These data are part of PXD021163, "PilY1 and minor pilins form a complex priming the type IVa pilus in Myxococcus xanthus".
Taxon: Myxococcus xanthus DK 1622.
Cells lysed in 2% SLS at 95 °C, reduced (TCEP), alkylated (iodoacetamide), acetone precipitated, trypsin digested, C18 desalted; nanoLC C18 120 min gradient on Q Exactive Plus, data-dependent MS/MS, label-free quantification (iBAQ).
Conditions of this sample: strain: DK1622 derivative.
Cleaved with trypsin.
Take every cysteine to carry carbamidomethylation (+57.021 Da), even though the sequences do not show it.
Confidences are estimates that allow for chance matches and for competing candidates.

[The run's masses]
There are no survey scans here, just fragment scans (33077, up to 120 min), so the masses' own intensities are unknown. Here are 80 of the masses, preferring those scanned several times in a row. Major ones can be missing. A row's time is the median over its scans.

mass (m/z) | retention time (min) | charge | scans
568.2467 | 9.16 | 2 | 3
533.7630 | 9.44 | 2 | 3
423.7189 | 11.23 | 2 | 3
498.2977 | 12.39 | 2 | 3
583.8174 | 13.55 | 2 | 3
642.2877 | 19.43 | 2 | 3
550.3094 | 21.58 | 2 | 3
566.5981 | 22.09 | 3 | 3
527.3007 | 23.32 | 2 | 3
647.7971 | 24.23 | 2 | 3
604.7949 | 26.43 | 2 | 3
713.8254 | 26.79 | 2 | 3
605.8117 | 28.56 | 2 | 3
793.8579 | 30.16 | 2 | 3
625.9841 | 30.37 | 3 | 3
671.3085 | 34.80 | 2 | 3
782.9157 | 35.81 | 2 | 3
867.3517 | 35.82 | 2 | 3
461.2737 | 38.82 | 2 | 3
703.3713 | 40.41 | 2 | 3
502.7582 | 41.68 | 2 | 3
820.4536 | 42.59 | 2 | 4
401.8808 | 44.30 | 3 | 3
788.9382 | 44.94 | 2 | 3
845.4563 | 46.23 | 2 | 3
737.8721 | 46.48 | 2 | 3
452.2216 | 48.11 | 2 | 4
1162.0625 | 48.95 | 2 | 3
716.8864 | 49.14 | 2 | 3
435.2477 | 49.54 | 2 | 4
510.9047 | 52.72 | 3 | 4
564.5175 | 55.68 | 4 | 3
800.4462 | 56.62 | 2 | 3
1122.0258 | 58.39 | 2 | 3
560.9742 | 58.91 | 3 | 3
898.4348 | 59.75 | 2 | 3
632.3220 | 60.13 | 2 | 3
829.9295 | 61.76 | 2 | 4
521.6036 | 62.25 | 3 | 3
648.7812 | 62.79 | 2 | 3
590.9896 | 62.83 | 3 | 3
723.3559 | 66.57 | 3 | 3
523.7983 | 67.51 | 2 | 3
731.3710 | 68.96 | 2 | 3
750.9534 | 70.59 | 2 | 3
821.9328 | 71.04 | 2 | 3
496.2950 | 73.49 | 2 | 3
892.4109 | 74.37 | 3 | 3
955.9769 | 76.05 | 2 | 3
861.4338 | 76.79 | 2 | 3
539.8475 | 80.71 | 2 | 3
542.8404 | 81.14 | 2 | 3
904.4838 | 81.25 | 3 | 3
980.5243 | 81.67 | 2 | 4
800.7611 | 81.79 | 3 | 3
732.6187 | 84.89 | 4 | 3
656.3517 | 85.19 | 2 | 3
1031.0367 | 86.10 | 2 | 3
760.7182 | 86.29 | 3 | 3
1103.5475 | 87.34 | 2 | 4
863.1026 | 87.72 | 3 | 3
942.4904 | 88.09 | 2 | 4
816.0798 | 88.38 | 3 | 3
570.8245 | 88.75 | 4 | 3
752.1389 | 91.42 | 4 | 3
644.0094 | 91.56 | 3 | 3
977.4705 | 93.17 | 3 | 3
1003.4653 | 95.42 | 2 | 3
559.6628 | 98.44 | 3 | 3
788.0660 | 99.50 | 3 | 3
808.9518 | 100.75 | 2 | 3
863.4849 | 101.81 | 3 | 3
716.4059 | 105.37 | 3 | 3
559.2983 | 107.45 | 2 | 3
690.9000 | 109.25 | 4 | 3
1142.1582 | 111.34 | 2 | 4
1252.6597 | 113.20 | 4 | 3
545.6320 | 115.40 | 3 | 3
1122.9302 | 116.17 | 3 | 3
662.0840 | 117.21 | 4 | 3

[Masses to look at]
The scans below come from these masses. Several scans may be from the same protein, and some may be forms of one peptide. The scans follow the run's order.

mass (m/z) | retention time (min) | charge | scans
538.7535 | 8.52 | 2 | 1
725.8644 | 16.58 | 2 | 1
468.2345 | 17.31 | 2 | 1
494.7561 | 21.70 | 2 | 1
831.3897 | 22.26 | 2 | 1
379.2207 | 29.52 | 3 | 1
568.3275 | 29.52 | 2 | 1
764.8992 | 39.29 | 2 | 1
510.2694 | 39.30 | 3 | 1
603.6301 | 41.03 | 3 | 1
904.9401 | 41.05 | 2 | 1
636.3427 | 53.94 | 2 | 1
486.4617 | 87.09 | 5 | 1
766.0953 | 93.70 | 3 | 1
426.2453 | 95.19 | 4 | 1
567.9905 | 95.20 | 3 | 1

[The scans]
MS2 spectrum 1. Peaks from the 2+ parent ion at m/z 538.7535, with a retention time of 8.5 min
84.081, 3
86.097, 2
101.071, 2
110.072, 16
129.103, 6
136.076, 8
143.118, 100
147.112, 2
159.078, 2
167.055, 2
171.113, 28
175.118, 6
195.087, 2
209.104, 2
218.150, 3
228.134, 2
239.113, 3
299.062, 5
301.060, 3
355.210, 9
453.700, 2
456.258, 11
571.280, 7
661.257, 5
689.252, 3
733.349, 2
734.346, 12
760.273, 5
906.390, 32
Peptide matches:
- AVGDYDTHAK (near certain, 99%)
From: Dihydroorotase (pyrC, Q1D6L8)
Matched peaks: {"147.112": "y1", "218.150": "y2", "355.210": "y3", "456.258": "y4", "571.280": "y5", "734.346": "y6", "906.390": "y8", "453.700": "y8²⁺", "171.113": "b2", "228.134": "b3", "129.103": "y1-H2O", "143.118": "a2", "209.104": "HA internal", "239.113": "TH internal", "84.081": "imm K-NH3", "110.072": "imm H", "136.076": "imm Y"}

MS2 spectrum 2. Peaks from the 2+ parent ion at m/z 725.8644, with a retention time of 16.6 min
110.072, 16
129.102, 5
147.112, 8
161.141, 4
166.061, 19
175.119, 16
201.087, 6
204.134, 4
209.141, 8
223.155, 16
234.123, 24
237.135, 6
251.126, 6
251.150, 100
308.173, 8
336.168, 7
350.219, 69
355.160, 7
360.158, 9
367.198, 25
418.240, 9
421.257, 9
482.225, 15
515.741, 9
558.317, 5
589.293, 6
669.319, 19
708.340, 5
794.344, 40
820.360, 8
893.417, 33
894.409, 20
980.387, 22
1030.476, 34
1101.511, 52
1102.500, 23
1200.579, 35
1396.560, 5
Peptide matches:
- LHVAHVSCEGSVR (near certain, 99%)
From: Dihydroorotase (pyrC, Q1D6L8)
Matched peaks: {"175.119": "y1", "418.240": "y4", "794.344": "y7", "893.417": "y8", "1030.476": "y9", "515.741": "y9²⁺", "1101.511": "y10", "1200.579": "y11", "669.319": "y12²⁺", "251.150": "b2", "350.219": "b3", "421.257": "b4", "558.317": "b5", "223.155": "a2", "209.141": "HV-CO internal", "237.135": "HV internal", "308.173": "HVA internal", "110.072": "imm H"}

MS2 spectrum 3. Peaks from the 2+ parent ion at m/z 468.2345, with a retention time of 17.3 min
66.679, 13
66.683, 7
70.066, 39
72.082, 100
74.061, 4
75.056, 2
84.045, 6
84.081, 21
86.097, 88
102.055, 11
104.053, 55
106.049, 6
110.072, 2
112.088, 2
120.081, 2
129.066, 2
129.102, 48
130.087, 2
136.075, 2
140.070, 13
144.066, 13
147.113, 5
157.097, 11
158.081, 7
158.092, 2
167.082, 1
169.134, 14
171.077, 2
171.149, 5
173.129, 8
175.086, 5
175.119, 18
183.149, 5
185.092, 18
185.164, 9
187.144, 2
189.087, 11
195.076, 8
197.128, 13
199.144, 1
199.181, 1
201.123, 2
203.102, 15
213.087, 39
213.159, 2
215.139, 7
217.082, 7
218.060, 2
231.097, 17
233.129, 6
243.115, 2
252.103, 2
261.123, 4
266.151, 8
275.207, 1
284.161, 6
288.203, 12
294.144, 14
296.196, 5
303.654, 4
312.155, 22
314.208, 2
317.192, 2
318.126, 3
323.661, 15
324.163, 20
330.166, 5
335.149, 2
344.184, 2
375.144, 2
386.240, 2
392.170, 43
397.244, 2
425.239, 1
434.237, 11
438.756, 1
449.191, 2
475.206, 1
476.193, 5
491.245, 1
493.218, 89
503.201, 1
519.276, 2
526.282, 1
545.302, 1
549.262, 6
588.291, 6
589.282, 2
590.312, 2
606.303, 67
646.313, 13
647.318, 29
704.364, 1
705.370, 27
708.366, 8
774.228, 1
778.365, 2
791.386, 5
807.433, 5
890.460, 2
Peptide matches:
- ETVLTGCR (near certain, 99%)
From: Dihydroorotase (pyrC, Q1D6L8)
Matched peaks: {"175.119": "y1", "335.149": "y2", "392.170": "y3", "493.218": "y4", "606.303": "y5", "303.654": "y5²⁺", "705.370": "y6", "231.097": "b2", "330.166": "b3", "158.092": "y1-NH3", "318.126": "y2-NH3", "375.144": "y3-NH3", "475.206": "y4-H2O", "476.193": "y4-NH3", "588.291": "y5-H2O", "344.184": "y6-H2O²⁺", "213.087": "b2-H2O", "312.155": "b3-H2O", "425.239": "b4-H2O", "526.282": "b5-H2O", "102.055": "a1", "203.102": "a2", "173.129": "TV-CO internal", "185.164": "VL-CO internal", "187.144": "LT-CO internal", "197.128": "LT-H2O internal", "201.123": "TV internal", "213.159": "VL internal", "215.139": "LT internal", "218.060": "GC internal", "296.196": "TVL-H2O internal", "314.208": "TVL internal", "72.082": "imm V", "74.061": "imm T", "84.045": "imm E-H2O", "86.097": "imm L/I", "112.088": "imm R-NH3"}

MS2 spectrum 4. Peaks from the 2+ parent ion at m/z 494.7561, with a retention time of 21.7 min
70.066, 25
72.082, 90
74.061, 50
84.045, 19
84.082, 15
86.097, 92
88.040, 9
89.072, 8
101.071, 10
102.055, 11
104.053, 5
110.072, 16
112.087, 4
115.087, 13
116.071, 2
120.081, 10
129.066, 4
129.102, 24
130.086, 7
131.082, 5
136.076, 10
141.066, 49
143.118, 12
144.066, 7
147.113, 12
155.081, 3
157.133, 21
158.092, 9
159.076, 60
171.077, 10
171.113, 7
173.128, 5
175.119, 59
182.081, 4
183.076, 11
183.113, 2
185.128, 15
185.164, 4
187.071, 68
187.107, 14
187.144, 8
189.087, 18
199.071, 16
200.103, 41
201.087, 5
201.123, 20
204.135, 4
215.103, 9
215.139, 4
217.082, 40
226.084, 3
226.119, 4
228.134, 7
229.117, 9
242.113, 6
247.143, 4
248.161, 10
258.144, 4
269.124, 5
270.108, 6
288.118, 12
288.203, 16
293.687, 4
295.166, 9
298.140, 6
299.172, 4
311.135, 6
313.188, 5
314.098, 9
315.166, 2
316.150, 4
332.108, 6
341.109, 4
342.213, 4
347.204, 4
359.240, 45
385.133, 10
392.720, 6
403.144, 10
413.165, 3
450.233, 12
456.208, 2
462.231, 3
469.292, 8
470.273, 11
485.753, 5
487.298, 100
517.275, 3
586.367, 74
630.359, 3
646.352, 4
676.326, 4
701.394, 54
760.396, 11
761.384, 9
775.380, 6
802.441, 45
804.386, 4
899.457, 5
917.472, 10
Peptide matches:
- ADTDVQALR (near certain, 99%)
From: Dihydroorotase (pyrC, Q1D6L8)
Matched peaks: {"175.119": "y1", "288.203": "y2", "359.240": "y3", "487.298": "y4", "586.367": "y5", "293.687": "y5²⁺", "701.394": "y6", "802.441": "y7", "917.472": "y8", "187.071": "b2", "288.118": "b3", "403.144": "b4", "158.092": "y1-NH3", "342.213": "y3-NH3", "470.273": "y4-NH3", "392.720": "y7-H2O²⁺", "899.457": "y8-H2O", "450.233": "y8-H2O²⁺", "270.108": "b3-H2O", "385.133": "b4-H2O", "159.076": "a2", "485.753": "p-H2O²⁺", "157.133": "AL-CO internal", "185.128": "AL internal", "187.107": "DV-CO internal", "189.087": "DT-CO internal", "199.071": "DT-H2O internal", "200.103": "QA internal", "215.103": "DV internal", "217.082": "DT internal", "228.134": "VQ internal", "298.140": "TDV-H2O internal", "299.172": "VQA internal", "313.188": "QAL internal", "314.098": "DTD-H2O internal", "316.150": "TDV internal", "332.108": "DTD internal", "72.082": "imm V", "74.061": "imm T", "84.045": "imm Q-NH3", "86.097": "imm L/I", "88.040": "imm D", "101.071": "imm Q", "112.087": "imm R-NH3"}

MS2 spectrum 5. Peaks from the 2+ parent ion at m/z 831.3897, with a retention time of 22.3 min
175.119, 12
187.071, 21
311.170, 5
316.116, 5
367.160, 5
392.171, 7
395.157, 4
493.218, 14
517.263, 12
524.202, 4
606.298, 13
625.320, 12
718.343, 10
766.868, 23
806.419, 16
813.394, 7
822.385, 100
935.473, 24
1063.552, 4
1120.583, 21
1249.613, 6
Against scan 3, the neutral mass is about 726.31 Da heavier. The peaks in common include that scan's y1, y3, y4 and y5.
Peptide matches:
- EPGEEGKETVLTGCR (very likely, 90%)
From: Dihydroorotase (pyrC, Q1D6L8)
Matched peaks: {"175.119": "y1", "392.171": "y3", "493.218": "y4", "606.298": "y5", "806.419": "y7", "935.473": "y8", "1063.552": "y9", "1120.583": "y10", "1249.613": "y11", "625.320": "y11²⁺", "718.343": "y13²⁺", "766.868": "y14²⁺", "395.157": "b4-H2O", "524.202": "b5-H2O", "822.385": "p-H2O²⁺", "187.071": "GE internal", "316.116": "GEE internal"}

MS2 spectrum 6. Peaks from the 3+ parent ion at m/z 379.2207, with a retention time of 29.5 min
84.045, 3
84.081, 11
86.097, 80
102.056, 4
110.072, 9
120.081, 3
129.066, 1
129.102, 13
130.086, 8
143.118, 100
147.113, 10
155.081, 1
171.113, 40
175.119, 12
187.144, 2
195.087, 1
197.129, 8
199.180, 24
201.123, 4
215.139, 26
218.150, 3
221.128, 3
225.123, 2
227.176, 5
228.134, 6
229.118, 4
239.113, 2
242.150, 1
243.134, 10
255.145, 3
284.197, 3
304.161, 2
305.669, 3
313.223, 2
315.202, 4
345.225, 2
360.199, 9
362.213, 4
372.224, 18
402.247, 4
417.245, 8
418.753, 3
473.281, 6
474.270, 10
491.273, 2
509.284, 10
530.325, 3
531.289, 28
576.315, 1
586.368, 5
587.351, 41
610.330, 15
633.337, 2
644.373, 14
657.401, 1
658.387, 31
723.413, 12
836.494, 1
Peptide matches:
- AVELLTHGPAK (near certain, 99%)
From: Dihydroorotase (pyrC, Q1D6L8)
Matched peaks: {"147.113": "y1", "218.150": "y2", "315.202": "y3", "372.224": "y4", "509.284": "y5", "255.145": "y5²⁺", "610.330": "y6", "305.669": "y6²⁺", "723.413": "y7", "362.213": "y7²⁺", "836.494": "y8", "418.753": "y8²⁺", "171.113": "b2", "129.102": "y1-H2O", "130.086": "y1-NH3", "201.123": "y2-NH3", "474.270": "y9-H2O²⁺", "143.118": "a2", "155.081": "GP internal", "187.144": "LT-CO internal", "195.087": "HG internal", "197.129": "LT-H2O internal", "199.180": "LL-CO internal", "215.139": "LT internal", "225.123": "EL-H2O internal", "227.176": "LL internal", "229.118": "VE internal", "239.113": "TH internal", "243.134": "EL internal", "84.045": "imm E-H2O", "84.081": "imm K-NH3", "86.097": "imm L/I", "102.056": "imm E", "110.072": "imm H"}

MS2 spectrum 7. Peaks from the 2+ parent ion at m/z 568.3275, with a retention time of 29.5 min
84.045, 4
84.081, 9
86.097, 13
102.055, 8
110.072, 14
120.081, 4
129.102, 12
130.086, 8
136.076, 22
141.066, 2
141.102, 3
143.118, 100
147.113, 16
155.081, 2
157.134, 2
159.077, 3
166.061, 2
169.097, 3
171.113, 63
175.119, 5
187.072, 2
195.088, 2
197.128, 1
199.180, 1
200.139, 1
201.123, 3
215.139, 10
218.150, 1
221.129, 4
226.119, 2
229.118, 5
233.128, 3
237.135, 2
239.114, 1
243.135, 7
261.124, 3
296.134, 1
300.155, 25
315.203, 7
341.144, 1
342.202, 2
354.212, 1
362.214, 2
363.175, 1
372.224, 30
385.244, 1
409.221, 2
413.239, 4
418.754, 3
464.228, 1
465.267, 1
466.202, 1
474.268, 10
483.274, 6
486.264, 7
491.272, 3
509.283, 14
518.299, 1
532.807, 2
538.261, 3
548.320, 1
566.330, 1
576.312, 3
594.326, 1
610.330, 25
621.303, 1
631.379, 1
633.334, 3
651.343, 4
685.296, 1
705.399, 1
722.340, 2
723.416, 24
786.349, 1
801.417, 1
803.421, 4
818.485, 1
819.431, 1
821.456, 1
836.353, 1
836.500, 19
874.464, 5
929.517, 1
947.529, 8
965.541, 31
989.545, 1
The same neutral mass as scan 6, in a different charge state and at about the same time. The peaks in common include scan 6's y3, y4, y5, y6, y7, y7²⁺, y8 and y8²⁺.
Peptide matches:
- AVELLTHGPAK (near certain, 99%)
From: Dihydroorotase (pyrC, Q1D6L8)
Matched peaks: {"147.113": "y1", "218.150": "y2", "315.203": "y3", "372.224": "y4", "509.283": "y5", "610.330": "y6", "723.416": "y7", "362.214": "y7²⁺", "836.500": "y8", "418.754": "y8²⁺", "965.541": "y9", "483.274": "y9²⁺", "532.807": "y10²⁺", "171.113": "b2", "300.155": "b3", "413.239": "b4", "821.456": "b8", "989.545": "b10", "129.102": "y1-H2O", "130.086": "y1-NH3", "200.139": "y2-H2O", "201.123": "y2-NH3", "354.212": "y4-H2O", "705.399": "y7-H2O", "818.485": "y8-H2O", "947.529": "y9-H2O", "474.268": "y9-H2O²⁺", "486.264": "b10-H2O²⁺", "143.118": "a2", "385.244": "a4", "141.102": "PA-CO internal", "155.081": "GP internal", "169.097": "PA internal", "195.088": "HG internal", "197.128": "LT-H2O internal", "215.139": "LT internal", "226.119": "GPA internal", "229.118": "VE internal", "239.114": "TH internal", "243.135": "EL internal", "296.134": "THG internal", "342.202": "VEL internal", "363.175": "HGPA internal", "409.221": "LTHG internal", "84.045": "imm E-H2O", "84.081": "imm K-NH3", "86.097": "imm L/I", "102.055": "imm E", "110.072": "imm H"}

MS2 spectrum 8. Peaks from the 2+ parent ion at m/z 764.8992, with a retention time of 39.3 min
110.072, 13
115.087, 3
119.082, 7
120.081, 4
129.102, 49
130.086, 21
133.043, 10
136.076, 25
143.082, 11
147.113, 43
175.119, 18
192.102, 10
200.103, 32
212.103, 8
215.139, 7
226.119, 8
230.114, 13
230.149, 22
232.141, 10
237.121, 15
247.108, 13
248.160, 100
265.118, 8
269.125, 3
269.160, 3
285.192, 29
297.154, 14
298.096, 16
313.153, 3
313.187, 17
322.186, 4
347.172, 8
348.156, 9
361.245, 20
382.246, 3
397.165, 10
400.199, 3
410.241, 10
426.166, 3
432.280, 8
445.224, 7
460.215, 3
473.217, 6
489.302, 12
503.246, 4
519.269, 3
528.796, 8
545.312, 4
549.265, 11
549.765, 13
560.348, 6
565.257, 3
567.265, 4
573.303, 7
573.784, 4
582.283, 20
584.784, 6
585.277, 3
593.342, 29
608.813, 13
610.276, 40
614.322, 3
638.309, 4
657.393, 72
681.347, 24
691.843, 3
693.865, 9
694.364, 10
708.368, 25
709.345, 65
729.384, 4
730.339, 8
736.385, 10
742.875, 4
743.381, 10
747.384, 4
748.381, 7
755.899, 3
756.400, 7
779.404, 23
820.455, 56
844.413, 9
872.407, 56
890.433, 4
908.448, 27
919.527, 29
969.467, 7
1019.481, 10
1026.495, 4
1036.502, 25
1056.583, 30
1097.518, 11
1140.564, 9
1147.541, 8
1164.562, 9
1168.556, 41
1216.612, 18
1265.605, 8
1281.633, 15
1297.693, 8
Peptide matches:
- AAGLCHVYPAGAITK (near certain, 99%)
From: Dihydroorotase (pyrC, Q1D6L8)
Matched peaks: {"147.113": "y1", "248.160": "y2", "361.245": "y3", "432.280": "y4", "489.302": "y5", "657.393": "y7", "820.455": "y8", "919.527": "y9", "1056.583": "y10", "528.796": "y10²⁺", "1216.612": "y11", "608.813": "y11²⁺", "693.865": "y13²⁺", "729.384": "y14²⁺", "143.082": "b2", "200.103": "b3", "313.187": "b4", "473.217": "b5", "610.276": "b6", "709.345": "b7", "872.407": "b8", "969.467": "b9", "1097.518": "b11", "549.265": "b11²⁺", "1168.556": "b12", "584.784": "b12²⁺", "1281.633": "b13", "691.843": "b14²⁺", "129.102": "y1-H2O", "130.086": "y1-NH3", "230.149": "y2-H2O", "115.087": "a2", "285.192": "a4", "445.224": "a5", "582.283": "a6", "681.347": "a7", "844.413": "a8", "1140.564": "a12", "755.899": "p-H2O²⁺", "215.139": "IT internal", "226.119": "PAG internal", "297.154": "PAGA internal", "298.096": "CH internal", "397.165": "CHV internal", "400.199": "HVY internal", "410.241": "PAGAI internal", "110.072": "imm H", "133.043": "imm C(cam)", "136.076": "imm Y", "549.765": "b11²⁺ M+1", "694.364": "y13²⁺ M+1"}

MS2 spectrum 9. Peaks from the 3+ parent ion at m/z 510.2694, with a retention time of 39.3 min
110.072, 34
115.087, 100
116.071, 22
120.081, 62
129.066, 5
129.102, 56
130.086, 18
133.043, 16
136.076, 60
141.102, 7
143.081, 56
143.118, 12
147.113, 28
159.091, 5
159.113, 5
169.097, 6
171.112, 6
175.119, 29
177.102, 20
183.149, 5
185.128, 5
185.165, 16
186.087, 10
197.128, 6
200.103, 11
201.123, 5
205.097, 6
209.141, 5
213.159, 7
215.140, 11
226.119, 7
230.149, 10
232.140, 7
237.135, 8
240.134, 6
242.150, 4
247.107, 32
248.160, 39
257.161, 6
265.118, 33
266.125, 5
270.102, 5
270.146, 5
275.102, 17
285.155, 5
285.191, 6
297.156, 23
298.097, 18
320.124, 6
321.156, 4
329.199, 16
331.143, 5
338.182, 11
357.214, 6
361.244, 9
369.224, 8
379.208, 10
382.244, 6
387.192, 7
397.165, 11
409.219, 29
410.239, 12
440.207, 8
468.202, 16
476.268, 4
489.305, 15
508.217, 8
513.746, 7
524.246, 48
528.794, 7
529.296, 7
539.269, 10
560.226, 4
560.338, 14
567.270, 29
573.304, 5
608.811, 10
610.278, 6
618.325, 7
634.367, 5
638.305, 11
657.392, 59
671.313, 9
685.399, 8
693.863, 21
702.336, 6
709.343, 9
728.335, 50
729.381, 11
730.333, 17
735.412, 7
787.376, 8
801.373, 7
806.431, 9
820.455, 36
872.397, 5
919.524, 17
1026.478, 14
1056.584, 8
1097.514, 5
The same neutral mass as scan 8, at another charge and at about the same time. Recurring here: that scan's y7, y8, y9, y10, y10²⁺, y11²⁺, y13²⁺ and y14²⁺.
Peptide matches:
- AAGLCHVYPAGAITK (near certain, 99%)
From: Dihydroorotase (pyrC, Q1D6L8)
Matched peaks: {"147.113": "y1", "248.160": "y2", "361.244": "y3", "489.305": "y5", "560.338": "y6", "657.392": "y7", "329.199": "y7²⁺", "820.455": "y8", "919.524": "y9", "1056.584": "y10", "528.794": "y10²⁺", "608.811": "y11²⁺", "693.863": "y13²⁺", "729.381": "y14²⁺", "143.081": "b2", "200.103": "b3", "610.278": "b6", "709.343": "b7", "1097.514": "b11", "129.102": "y1-H2O", "130.086": "y1-NH3", "230.149": "y2-H2O", "116.071": "y2-NH3²⁺", "115.087": "a2", "129.066": "AG internal", "141.102": "PA-CO internal", "143.118": "GL-CO internal", "169.097": "PA internal", "171.112": "GL internal", "185.128": "AI internal", "197.128": "IT-H2O internal", "209.141": "HV-CO internal", "215.140": "IT internal", "226.119": "PAG internal", "237.135": "HV internal", "242.150": "AGL internal", "270.102": "CH-CO internal", "297.156": "PAGA internal", "298.097": "CH internal", "331.143": "GLC internal", "397.165": "CHV internal", "410.239": "PAGAI internal", "468.202": "GLCH internal", "560.226": "CHVY internal", "110.072": "imm H", "133.043": "imm C(cam)", "136.076": "imm Y", "529.296": "y10²⁺ M+1"}
Likely co-fragmented peptide: EYGFDAYR, charge 2, m/z 510.72; its peaks: y1 175.119, y2 338.182, y3 409.219, y4 524.246, y5 671.313, y6 728.335

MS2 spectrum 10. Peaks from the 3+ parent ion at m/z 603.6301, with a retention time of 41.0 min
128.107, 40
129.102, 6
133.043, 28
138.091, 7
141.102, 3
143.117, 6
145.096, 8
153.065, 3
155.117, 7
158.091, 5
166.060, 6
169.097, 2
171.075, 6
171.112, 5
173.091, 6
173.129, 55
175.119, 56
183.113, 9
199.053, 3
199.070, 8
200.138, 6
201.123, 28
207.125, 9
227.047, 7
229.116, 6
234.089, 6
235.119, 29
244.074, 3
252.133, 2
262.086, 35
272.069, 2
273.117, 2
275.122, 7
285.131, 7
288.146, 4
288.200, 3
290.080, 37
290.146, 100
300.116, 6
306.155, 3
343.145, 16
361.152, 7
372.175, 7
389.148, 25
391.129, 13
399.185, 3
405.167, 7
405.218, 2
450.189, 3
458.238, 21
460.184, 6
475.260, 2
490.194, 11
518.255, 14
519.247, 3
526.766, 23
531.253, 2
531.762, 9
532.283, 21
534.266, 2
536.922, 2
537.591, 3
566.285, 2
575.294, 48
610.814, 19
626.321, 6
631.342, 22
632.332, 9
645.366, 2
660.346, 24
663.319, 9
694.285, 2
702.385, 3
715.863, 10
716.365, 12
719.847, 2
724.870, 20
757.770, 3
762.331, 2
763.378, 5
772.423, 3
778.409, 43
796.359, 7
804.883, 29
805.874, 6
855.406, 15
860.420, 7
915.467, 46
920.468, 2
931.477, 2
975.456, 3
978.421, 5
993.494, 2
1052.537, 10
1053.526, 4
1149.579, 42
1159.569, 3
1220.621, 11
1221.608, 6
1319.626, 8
Peptide matches:
- VTCEVAPHHFILDDR (near certain, 99%)
From: Dihydroorotase (pyrC, Q1D6L8)
Matched peaks: {"175.119": "y1", "290.146": "y2", "518.255": "y4", "631.342": "y5", "778.409": "y6", "915.467": "y7", "458.238": "y7²⁺", "1052.537": "y8", "526.766": "y8²⁺", "1149.579": "y9", "575.294": "y9²⁺", "1220.621": "y10", "610.814": "y10²⁺", "660.346": "y11²⁺", "724.870": "y12²⁺", "804.883": "y13²⁺", "536.922": "y13³⁺", "855.406": "y14²⁺", "201.123": "b2", "361.152": "b3", "490.194": "b4", "158.091": "y1-NH3", "273.117": "y2-NH3", "566.285": "y9-H2O²⁺", "715.863": "y12-H2O²⁺", "183.113": "b2-H2O", "343.145": "b3-H2O", "173.129": "a2", "141.102": "AP-CO internal", "143.117": "VA-CO internal", "169.097": "AP internal", "171.112": "VA internal", "207.125": "PH-CO internal", "229.116": "EV internal", "234.089": "TC-CO internal", "235.119": "PH internal", "244.074": "TC-H2O internal", "262.086": "TC internal", "272.069": "CE-H2O internal", "275.122": "HH internal", "290.080": "CE internal", "306.155": "APH internal", "372.175": "PHH internal", "389.148": "CEV internal", "391.129": "TCE internal", "460.184": "CEVA internal", "519.247": "PHHF internal", "632.332": "PHHFI internal", "133.043": "imm C(cam)", "716.365": "y12-H2O²⁺ M+1"}
Likely co-fragmented peptide: FRAELDQEQHAISGQGLGAQTR, charge 4, m/z 603.81; its peaks: y4 475.260, y5 532.283, y6 645.366, y7 702.385, b7 860.420

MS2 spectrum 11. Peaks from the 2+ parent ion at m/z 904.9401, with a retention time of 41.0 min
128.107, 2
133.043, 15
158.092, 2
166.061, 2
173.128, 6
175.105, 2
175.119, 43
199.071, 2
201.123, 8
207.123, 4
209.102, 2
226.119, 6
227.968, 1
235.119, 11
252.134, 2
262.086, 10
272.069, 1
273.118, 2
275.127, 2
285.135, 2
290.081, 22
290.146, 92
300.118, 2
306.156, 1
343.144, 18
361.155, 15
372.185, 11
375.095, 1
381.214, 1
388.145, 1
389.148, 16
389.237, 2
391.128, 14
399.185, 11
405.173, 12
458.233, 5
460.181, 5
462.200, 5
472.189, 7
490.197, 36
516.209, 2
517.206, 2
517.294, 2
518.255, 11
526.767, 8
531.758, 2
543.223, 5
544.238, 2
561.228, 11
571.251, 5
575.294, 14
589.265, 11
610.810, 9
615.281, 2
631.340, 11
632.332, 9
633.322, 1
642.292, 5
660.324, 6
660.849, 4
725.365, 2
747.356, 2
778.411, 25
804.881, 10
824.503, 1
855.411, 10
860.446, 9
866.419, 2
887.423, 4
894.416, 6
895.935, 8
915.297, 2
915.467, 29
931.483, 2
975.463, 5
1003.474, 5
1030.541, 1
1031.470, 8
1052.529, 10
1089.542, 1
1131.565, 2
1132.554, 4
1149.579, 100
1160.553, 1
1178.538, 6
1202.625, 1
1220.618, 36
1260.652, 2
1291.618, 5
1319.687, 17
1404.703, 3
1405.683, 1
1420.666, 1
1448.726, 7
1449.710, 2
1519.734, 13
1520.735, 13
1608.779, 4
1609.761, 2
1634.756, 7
The same neutral mass as scan 10, at another charge and at about the same time. Recurring here: scan 10's y8, y8²⁺, y9, y9²⁺, y10, y10²⁺, y13²⁺ and y14²⁺.
Peptide matches:
- VTCEVAPHHFILDDR (near certain, 99%)
From: Dihydroorotase (pyrC, Q1D6L8)
Matched peaks: {"175.119": "y1", "290.146": "y2", "405.173": "y3", "518.255": "y4", "631.340": "y5", "778.411": "y6", "915.467": "y7", "458.233": "y7²⁺", "1052.529": "y8", "526.767": "y8²⁺", "1149.579": "y9", "575.294": "y9²⁺", "1220.618": "y10", "610.810": "y10²⁺", "1319.687": "y11", "1448.726": "y12", "804.881": "y13²⁺", "855.411": "y14²⁺", "201.123": "b2", "361.155": "b3", "490.197": "b4", "589.265": "b5", "894.416": "b8", "1031.470": "b9", "1178.538": "b10", "1291.618": "b11", "1404.703": "b12", "1519.734": "b13", "1634.756": "b14", "158.092": "y1-NH3", "273.118": "y2-NH3", "388.145": "y3-NH3", "1131.565": "y9-H2O", "1132.554": "y9-NH3", "343.144": "b3-H2O", "472.189": "b4-H2O", "571.251": "b5-H2O", "642.292": "b6-H2O", "173.128": "a2", "462.200": "a4", "866.419": "a8", "1003.474": "a9", "895.935": "p-H2O²⁺", "207.123": "PH-CO internal", "235.119": "PH internal", "262.086": "TC internal", "272.069": "CE-H2O internal", "275.127": "HH internal", "285.135": "HF internal", "290.081": "CE internal", "306.156": "APH internal", "389.148": "CEV internal", "391.128": "TCE internal", "632.332": "PHHFI internal", "133.043": "imm C(cam)", "1520.735": "b13 M+1"}

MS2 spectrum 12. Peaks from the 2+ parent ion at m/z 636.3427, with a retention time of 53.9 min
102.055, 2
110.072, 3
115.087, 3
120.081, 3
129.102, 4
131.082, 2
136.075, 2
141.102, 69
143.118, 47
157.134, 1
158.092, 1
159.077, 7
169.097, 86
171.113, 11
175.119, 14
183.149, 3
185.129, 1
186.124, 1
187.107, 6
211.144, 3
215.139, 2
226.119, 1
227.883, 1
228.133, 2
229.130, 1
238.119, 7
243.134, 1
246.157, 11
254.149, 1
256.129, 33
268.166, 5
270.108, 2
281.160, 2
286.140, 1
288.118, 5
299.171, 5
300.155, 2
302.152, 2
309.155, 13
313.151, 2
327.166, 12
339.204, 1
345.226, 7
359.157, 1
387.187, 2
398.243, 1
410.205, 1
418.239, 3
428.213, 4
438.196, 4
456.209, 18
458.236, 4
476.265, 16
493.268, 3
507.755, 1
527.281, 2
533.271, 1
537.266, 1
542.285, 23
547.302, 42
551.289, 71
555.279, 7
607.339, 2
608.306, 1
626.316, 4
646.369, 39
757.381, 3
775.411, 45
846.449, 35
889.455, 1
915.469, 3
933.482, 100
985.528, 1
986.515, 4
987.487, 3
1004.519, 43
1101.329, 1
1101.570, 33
Peptide matches:
- GIPASAEVAMVAR (near certain, 99%)
From: Dihydroorotase (pyrC, Q1D6L8)
Matched peaks: {"175.119": "y1", "246.157": "y2", "345.226": "y3", "476.265": "y4", "547.302": "y5", "646.369": "y6", "775.411": "y7", "846.449": "y8", "933.482": "y9", "1004.519": "y10", "1101.570": "y11", "551.289": "y11²⁺", "171.113": "b2", "268.166": "b3", "339.204": "b4", "626.316": "b7", "158.092": "y1-NH3", "229.130": "y2-NH3", "915.469": "y9-H2O", "458.236": "y9-H2O²⁺", "986.515": "y10-H2O", "987.487": "y10-NH3", "542.285": "y11-H2O²⁺", "608.306": "b7-H2O", "143.118": "a2", "131.082": "AS-CO internal", "141.102": "PA-CO internal", "159.077": "AS internal", "169.097": "PA internal", "183.149": "IP-CO internal", "211.144": "IP internal", "238.119": "PAS-H2O internal", "256.129": "PAS internal", "270.108": "SAE-H2O internal", "288.118": "SAE internal", "300.155": "AEV internal", "302.152": "VAM internal", "327.166": "PASA internal", "359.157": "ASAE internal", "387.187": "SAEV internal", "456.209": "PASAE internal", "555.279": "PASAEV internal", "102.055": "imm E"}

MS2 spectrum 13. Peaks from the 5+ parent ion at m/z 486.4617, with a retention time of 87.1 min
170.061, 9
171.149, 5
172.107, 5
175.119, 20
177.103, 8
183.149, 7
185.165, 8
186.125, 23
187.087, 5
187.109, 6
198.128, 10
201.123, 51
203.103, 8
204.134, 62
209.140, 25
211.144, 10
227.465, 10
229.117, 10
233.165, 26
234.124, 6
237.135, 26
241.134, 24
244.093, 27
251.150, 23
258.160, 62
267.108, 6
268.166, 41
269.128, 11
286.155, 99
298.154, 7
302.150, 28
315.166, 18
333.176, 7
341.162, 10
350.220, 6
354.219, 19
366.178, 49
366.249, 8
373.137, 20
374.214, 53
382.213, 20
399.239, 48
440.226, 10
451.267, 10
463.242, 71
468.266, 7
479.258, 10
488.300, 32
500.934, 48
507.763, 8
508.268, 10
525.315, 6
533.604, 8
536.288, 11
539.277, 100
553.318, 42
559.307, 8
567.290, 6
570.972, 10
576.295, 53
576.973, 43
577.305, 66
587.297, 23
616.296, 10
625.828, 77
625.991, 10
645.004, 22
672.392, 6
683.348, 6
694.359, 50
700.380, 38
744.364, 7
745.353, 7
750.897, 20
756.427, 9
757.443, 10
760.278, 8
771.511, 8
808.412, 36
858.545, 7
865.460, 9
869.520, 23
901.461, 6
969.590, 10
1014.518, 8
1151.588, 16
Peptide matches:
- WVLPGFIDLHVHLREPGEEGK (near certain, 99%)
From: Dihydroorotase (pyrC, Q1D6L8)
Matched peaks: {"204.134": "y2", "333.176": "y3", "616.296": "y6", "1014.518": "y9", "507.763": "y9²⁺", "1151.588": "y10", "576.295": "y10²⁺", "625.828": "y11²⁺", "694.359": "y12²⁺", "463.242": "y12³⁺", "750.897": "y13²⁺", "500.934": "y13³⁺", "808.412": "y14²⁺", "539.277": "y14³⁺", "576.973": "y15³⁺", "625.991": "y16³⁺", "645.004": "y17³⁺", "286.155": "b2", "399.239": "b3", "553.318": "b5", "700.380": "b6", "186.125": "y2-H2O", "187.109": "y2-NH3", "315.166": "y3-H2O", "567.290": "y10-H2O²⁺", "258.160": "a2", "525.315": "a5", "183.149": "LP-CO internal", "201.123": "ID-CO internal", "209.140": "HV-CO internal", "211.144": "LP internal", "229.117": "ID internal", "237.135": "HV internal", "251.150": "LH internal", "268.166": "LPG internal", "302.150": "PGF internal", "350.220": "LHV internal", "366.178": "DLH internal", "373.137": "GEEG internal", "440.226": "REPG internal", "479.258": "IDLH internal", "577.305": "y15³⁺ M+1"}

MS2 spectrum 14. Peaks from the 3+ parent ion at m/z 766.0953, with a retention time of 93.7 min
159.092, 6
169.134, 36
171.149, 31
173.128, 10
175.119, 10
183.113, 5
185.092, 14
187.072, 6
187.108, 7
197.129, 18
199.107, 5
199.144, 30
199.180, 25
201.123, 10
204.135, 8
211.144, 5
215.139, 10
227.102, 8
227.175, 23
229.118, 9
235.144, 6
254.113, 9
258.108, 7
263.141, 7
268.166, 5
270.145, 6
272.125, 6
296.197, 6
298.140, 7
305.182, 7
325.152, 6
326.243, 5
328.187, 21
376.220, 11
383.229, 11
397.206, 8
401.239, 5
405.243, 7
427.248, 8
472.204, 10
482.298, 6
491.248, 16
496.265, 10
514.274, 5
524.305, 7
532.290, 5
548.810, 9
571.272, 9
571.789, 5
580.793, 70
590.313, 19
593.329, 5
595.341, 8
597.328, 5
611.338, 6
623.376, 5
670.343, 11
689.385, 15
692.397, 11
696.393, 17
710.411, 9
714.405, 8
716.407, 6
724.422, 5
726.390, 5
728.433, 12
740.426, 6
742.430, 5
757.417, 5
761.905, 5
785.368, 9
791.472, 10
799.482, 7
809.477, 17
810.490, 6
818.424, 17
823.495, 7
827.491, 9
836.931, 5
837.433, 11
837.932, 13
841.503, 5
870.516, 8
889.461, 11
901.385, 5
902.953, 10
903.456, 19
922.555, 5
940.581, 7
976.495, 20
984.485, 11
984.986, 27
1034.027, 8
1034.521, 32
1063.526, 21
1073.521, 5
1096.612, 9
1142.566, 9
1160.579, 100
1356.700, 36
Peptide matches:
- VVEVSVTLLPVPSSAEVVDATGK (near certain, 99%)
From: Dihydroorotase (pyrC, Q1D6L8)
Matched peaks: {"204.135": "y2", "305.182": "y3", "376.220": "y4", "491.248": "y5", "590.313": "y6", "689.385": "y7", "818.424": "y8", "889.461": "y9", "976.495": "y10", "1063.526": "y11", "1160.579": "y12", "580.793": "y12²⁺", "1356.700": "y14", "199.144": "b2", "328.187": "b3", "714.405": "b7", "827.491": "b8", "187.108": "y2-NH3", "1142.566": "y12-H2O", "571.789": "y12-H2O²⁺", "670.343": "y14-NH3²⁺", "726.390": "y15-H2O²⁺", "595.341": "b6-H2O", "696.393": "b7-H2O", "809.477": "b8-H2O", "922.555": "b9-H2O", "171.149": "a2", "169.134": "PV-CO internal", "173.128": "VT-CO internal", "183.113": "VT-H2O internal", "185.092": "PS internal", "187.072": "DA internal", "197.129": "PV internal", "199.180": "LL-CO internal", "201.123": "VT internal", "211.144": "LP internal", "215.139": "TL internal", "227.175": "LL internal", "229.118": "VE internal", "254.113": "PSS-H2O internal", "272.125": "PSS internal", "401.239": "SVTL internal", "472.204": "PSSAE internal", "571.272": "PSSAEV internal"}

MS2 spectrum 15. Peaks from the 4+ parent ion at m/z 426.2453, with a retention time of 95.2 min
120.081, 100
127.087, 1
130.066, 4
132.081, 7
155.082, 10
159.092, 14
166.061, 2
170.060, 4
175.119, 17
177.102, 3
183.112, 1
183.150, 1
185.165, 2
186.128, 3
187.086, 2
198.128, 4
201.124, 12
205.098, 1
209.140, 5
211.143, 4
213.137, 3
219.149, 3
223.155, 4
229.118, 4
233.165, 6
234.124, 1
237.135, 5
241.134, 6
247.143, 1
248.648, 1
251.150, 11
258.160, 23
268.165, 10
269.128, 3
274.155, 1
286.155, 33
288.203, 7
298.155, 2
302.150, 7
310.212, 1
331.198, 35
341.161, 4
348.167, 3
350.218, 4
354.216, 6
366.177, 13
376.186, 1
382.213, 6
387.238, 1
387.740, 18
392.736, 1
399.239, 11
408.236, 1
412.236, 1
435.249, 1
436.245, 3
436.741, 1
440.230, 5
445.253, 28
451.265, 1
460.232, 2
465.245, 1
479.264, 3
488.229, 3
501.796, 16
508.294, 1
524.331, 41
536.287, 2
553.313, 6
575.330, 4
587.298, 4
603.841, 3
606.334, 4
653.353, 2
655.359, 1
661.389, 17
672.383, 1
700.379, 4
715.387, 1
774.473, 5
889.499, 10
Compared with scan 13, the neutral mass is about 726.32 Da lighter. The peaks in common include that scan's b2, b3, b5 and b6. Shifted by that mass, divided by the ion's charge: scan 13's y9 to 288.203 (y2 here), y10²⁺ to 213.137 (y3²⁺ here), y12²⁺ to 331.198 (y5²⁺ here), y13²⁺ to 387.740 (y6²⁺ here), y14²⁺ to 445.253 (y7²⁺ here).
Peptide matches:
- WVLPGFIDLHVHLR (near certain, 99%)
From: Dihydroorotase (pyrC, Q1D6L8)
Matched peaks: {"175.119": "y1", "288.203": "y2", "213.137": "y3²⁺", "524.331": "y4", "661.389": "y5", "331.198": "y5²⁺", "774.473": "y6", "387.740": "y6²⁺", "889.499": "y7", "445.253": "y7²⁺", "501.796": "y8²⁺", "575.330": "y9²⁺", "603.841": "y10²⁺", "435.249": "y11³⁺", "286.155": "b2", "399.239": "b3", "553.313": "b5", "700.379": "b6", "408.236": "y3-NH3", "436.245": "y7-H2O²⁺", "436.741": "y7-NH3²⁺", "258.160": "a2", "672.383": "a6", "127.087": "PG-CO internal", "155.082": "PG internal", "177.102": "GF-CO internal", "183.150": "LP-CO internal", "201.124": "ID-CO internal", "205.098": "GF internal", "209.140": "HV-CO internal", "211.143": "LP internal", "223.155": "LH-CO internal", "229.118": "ID internal", "237.135": "HV internal", "251.150": "LH internal", "268.165": "LPG internal", "302.150": "PGF internal", "310.212": "VLP internal", "350.218": "LHV internal", "366.177": "DLH internal", "376.186": "FID internal", "465.245": "DLHV internal", "479.264": "IDLH internal", "120.081": "imm F", "159.092": "imm W"}

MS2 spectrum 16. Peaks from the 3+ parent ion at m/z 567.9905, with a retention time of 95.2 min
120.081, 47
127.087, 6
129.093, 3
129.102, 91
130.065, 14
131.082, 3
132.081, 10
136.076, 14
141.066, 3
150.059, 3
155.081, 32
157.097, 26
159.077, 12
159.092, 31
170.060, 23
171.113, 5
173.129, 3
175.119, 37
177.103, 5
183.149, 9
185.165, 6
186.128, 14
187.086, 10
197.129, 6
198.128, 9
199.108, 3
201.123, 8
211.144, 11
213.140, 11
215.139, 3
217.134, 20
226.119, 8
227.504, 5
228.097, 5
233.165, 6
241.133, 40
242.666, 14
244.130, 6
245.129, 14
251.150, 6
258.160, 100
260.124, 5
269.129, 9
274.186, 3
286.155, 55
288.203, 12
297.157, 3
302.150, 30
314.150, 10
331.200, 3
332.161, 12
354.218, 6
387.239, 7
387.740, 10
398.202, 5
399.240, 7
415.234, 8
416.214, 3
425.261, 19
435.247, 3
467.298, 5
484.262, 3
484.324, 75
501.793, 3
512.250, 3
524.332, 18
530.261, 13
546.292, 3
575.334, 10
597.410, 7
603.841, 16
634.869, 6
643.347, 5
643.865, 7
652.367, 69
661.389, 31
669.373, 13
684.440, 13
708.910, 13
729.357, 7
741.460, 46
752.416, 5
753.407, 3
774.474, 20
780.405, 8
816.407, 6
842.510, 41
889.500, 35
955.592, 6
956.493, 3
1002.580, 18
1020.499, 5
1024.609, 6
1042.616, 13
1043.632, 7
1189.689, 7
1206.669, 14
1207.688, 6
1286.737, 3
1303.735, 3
The same neutral mass as scan 15, in a different charge state and at about the same time. The peaks in common include scan 15's y5²⁺, y6, y6²⁺, y7, y8²⁺, y9²⁺, y10²⁺ and y11³⁺.
Peptide matches:
- WVLPGFIDLHVHLR (near certain, 99%)
From: Dihydroorotase (pyrC, Q1D6L8)
Matched peaks: {"175.119": "y1", "288.203": "y2", "425.261": "y3", "524.332": "y4", "661.389": "y5", "331.200": "y5²⁺", "774.474": "y6", "387.740": "y6²⁺", "889.500": "y7", "1002.580": "y8", "501.793": "y8²⁺", "575.334": "y9²⁺", "1206.669": "y10", "603.841": "y10²⁺", "1303.735": "y11", "652.367": "y11²⁺", "435.247": "y11³⁺", "708.910": "y12²⁺", "286.155": "b2", "399.240": "b3", "258.160": "a2", "302.150": "PGF internal", "415.234": "LPGF internal", "530.261": "PGFID internal", "643.347": "PGFIDL internal", "120.081": "imm F", "159.092": "imm W"}

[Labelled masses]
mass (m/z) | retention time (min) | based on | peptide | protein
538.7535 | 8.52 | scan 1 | AVGDYDTHAK | pyrC
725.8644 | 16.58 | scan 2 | LHVAHVSCEGSVR | pyrC
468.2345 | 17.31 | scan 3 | ETVLTGCR | pyrC
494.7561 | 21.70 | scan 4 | ADTDVQALR | pyrC
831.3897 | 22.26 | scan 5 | EPGEEGKETVLTGCR | pyrC
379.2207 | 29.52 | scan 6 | AVELLTHGPAK | pyrC
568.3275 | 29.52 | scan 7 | AVELLTHGPAK | pyrC
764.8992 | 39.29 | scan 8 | AAGLCHVYPAGAITK | pyrC
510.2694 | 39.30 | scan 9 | AAGLCHVYPAGAITK | pyrC
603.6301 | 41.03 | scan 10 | VTCEVAPHHFILDDR | pyrC
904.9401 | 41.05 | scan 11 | VTCEVAPHHFILDDR | pyrC
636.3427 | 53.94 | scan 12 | GIPASAEVAMVAR | pyrC
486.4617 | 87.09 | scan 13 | WVLPGFIDLHVHLREPGEEGK | pyrC
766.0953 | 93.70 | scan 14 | VVEVSVTLLPVPSSAEVVDATGK | pyrC
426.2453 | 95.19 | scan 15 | WVLPGFIDLHVHLR | pyrC
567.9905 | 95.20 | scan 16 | WVLPGFIDLHVHLR | pyrC

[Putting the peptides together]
- Scans 1, 2, 3, 4, 5, 6, 7, 8, 9, 10, 11, 12, 13, 14, 15 and 16: 12 peptides of Dihydroorotase (pyrC, Q1D6L8). These scans cover residues 32-83, 118-132, 208-220, 232-244, 256-280, 287-295 and 353-363 of its 437 residues.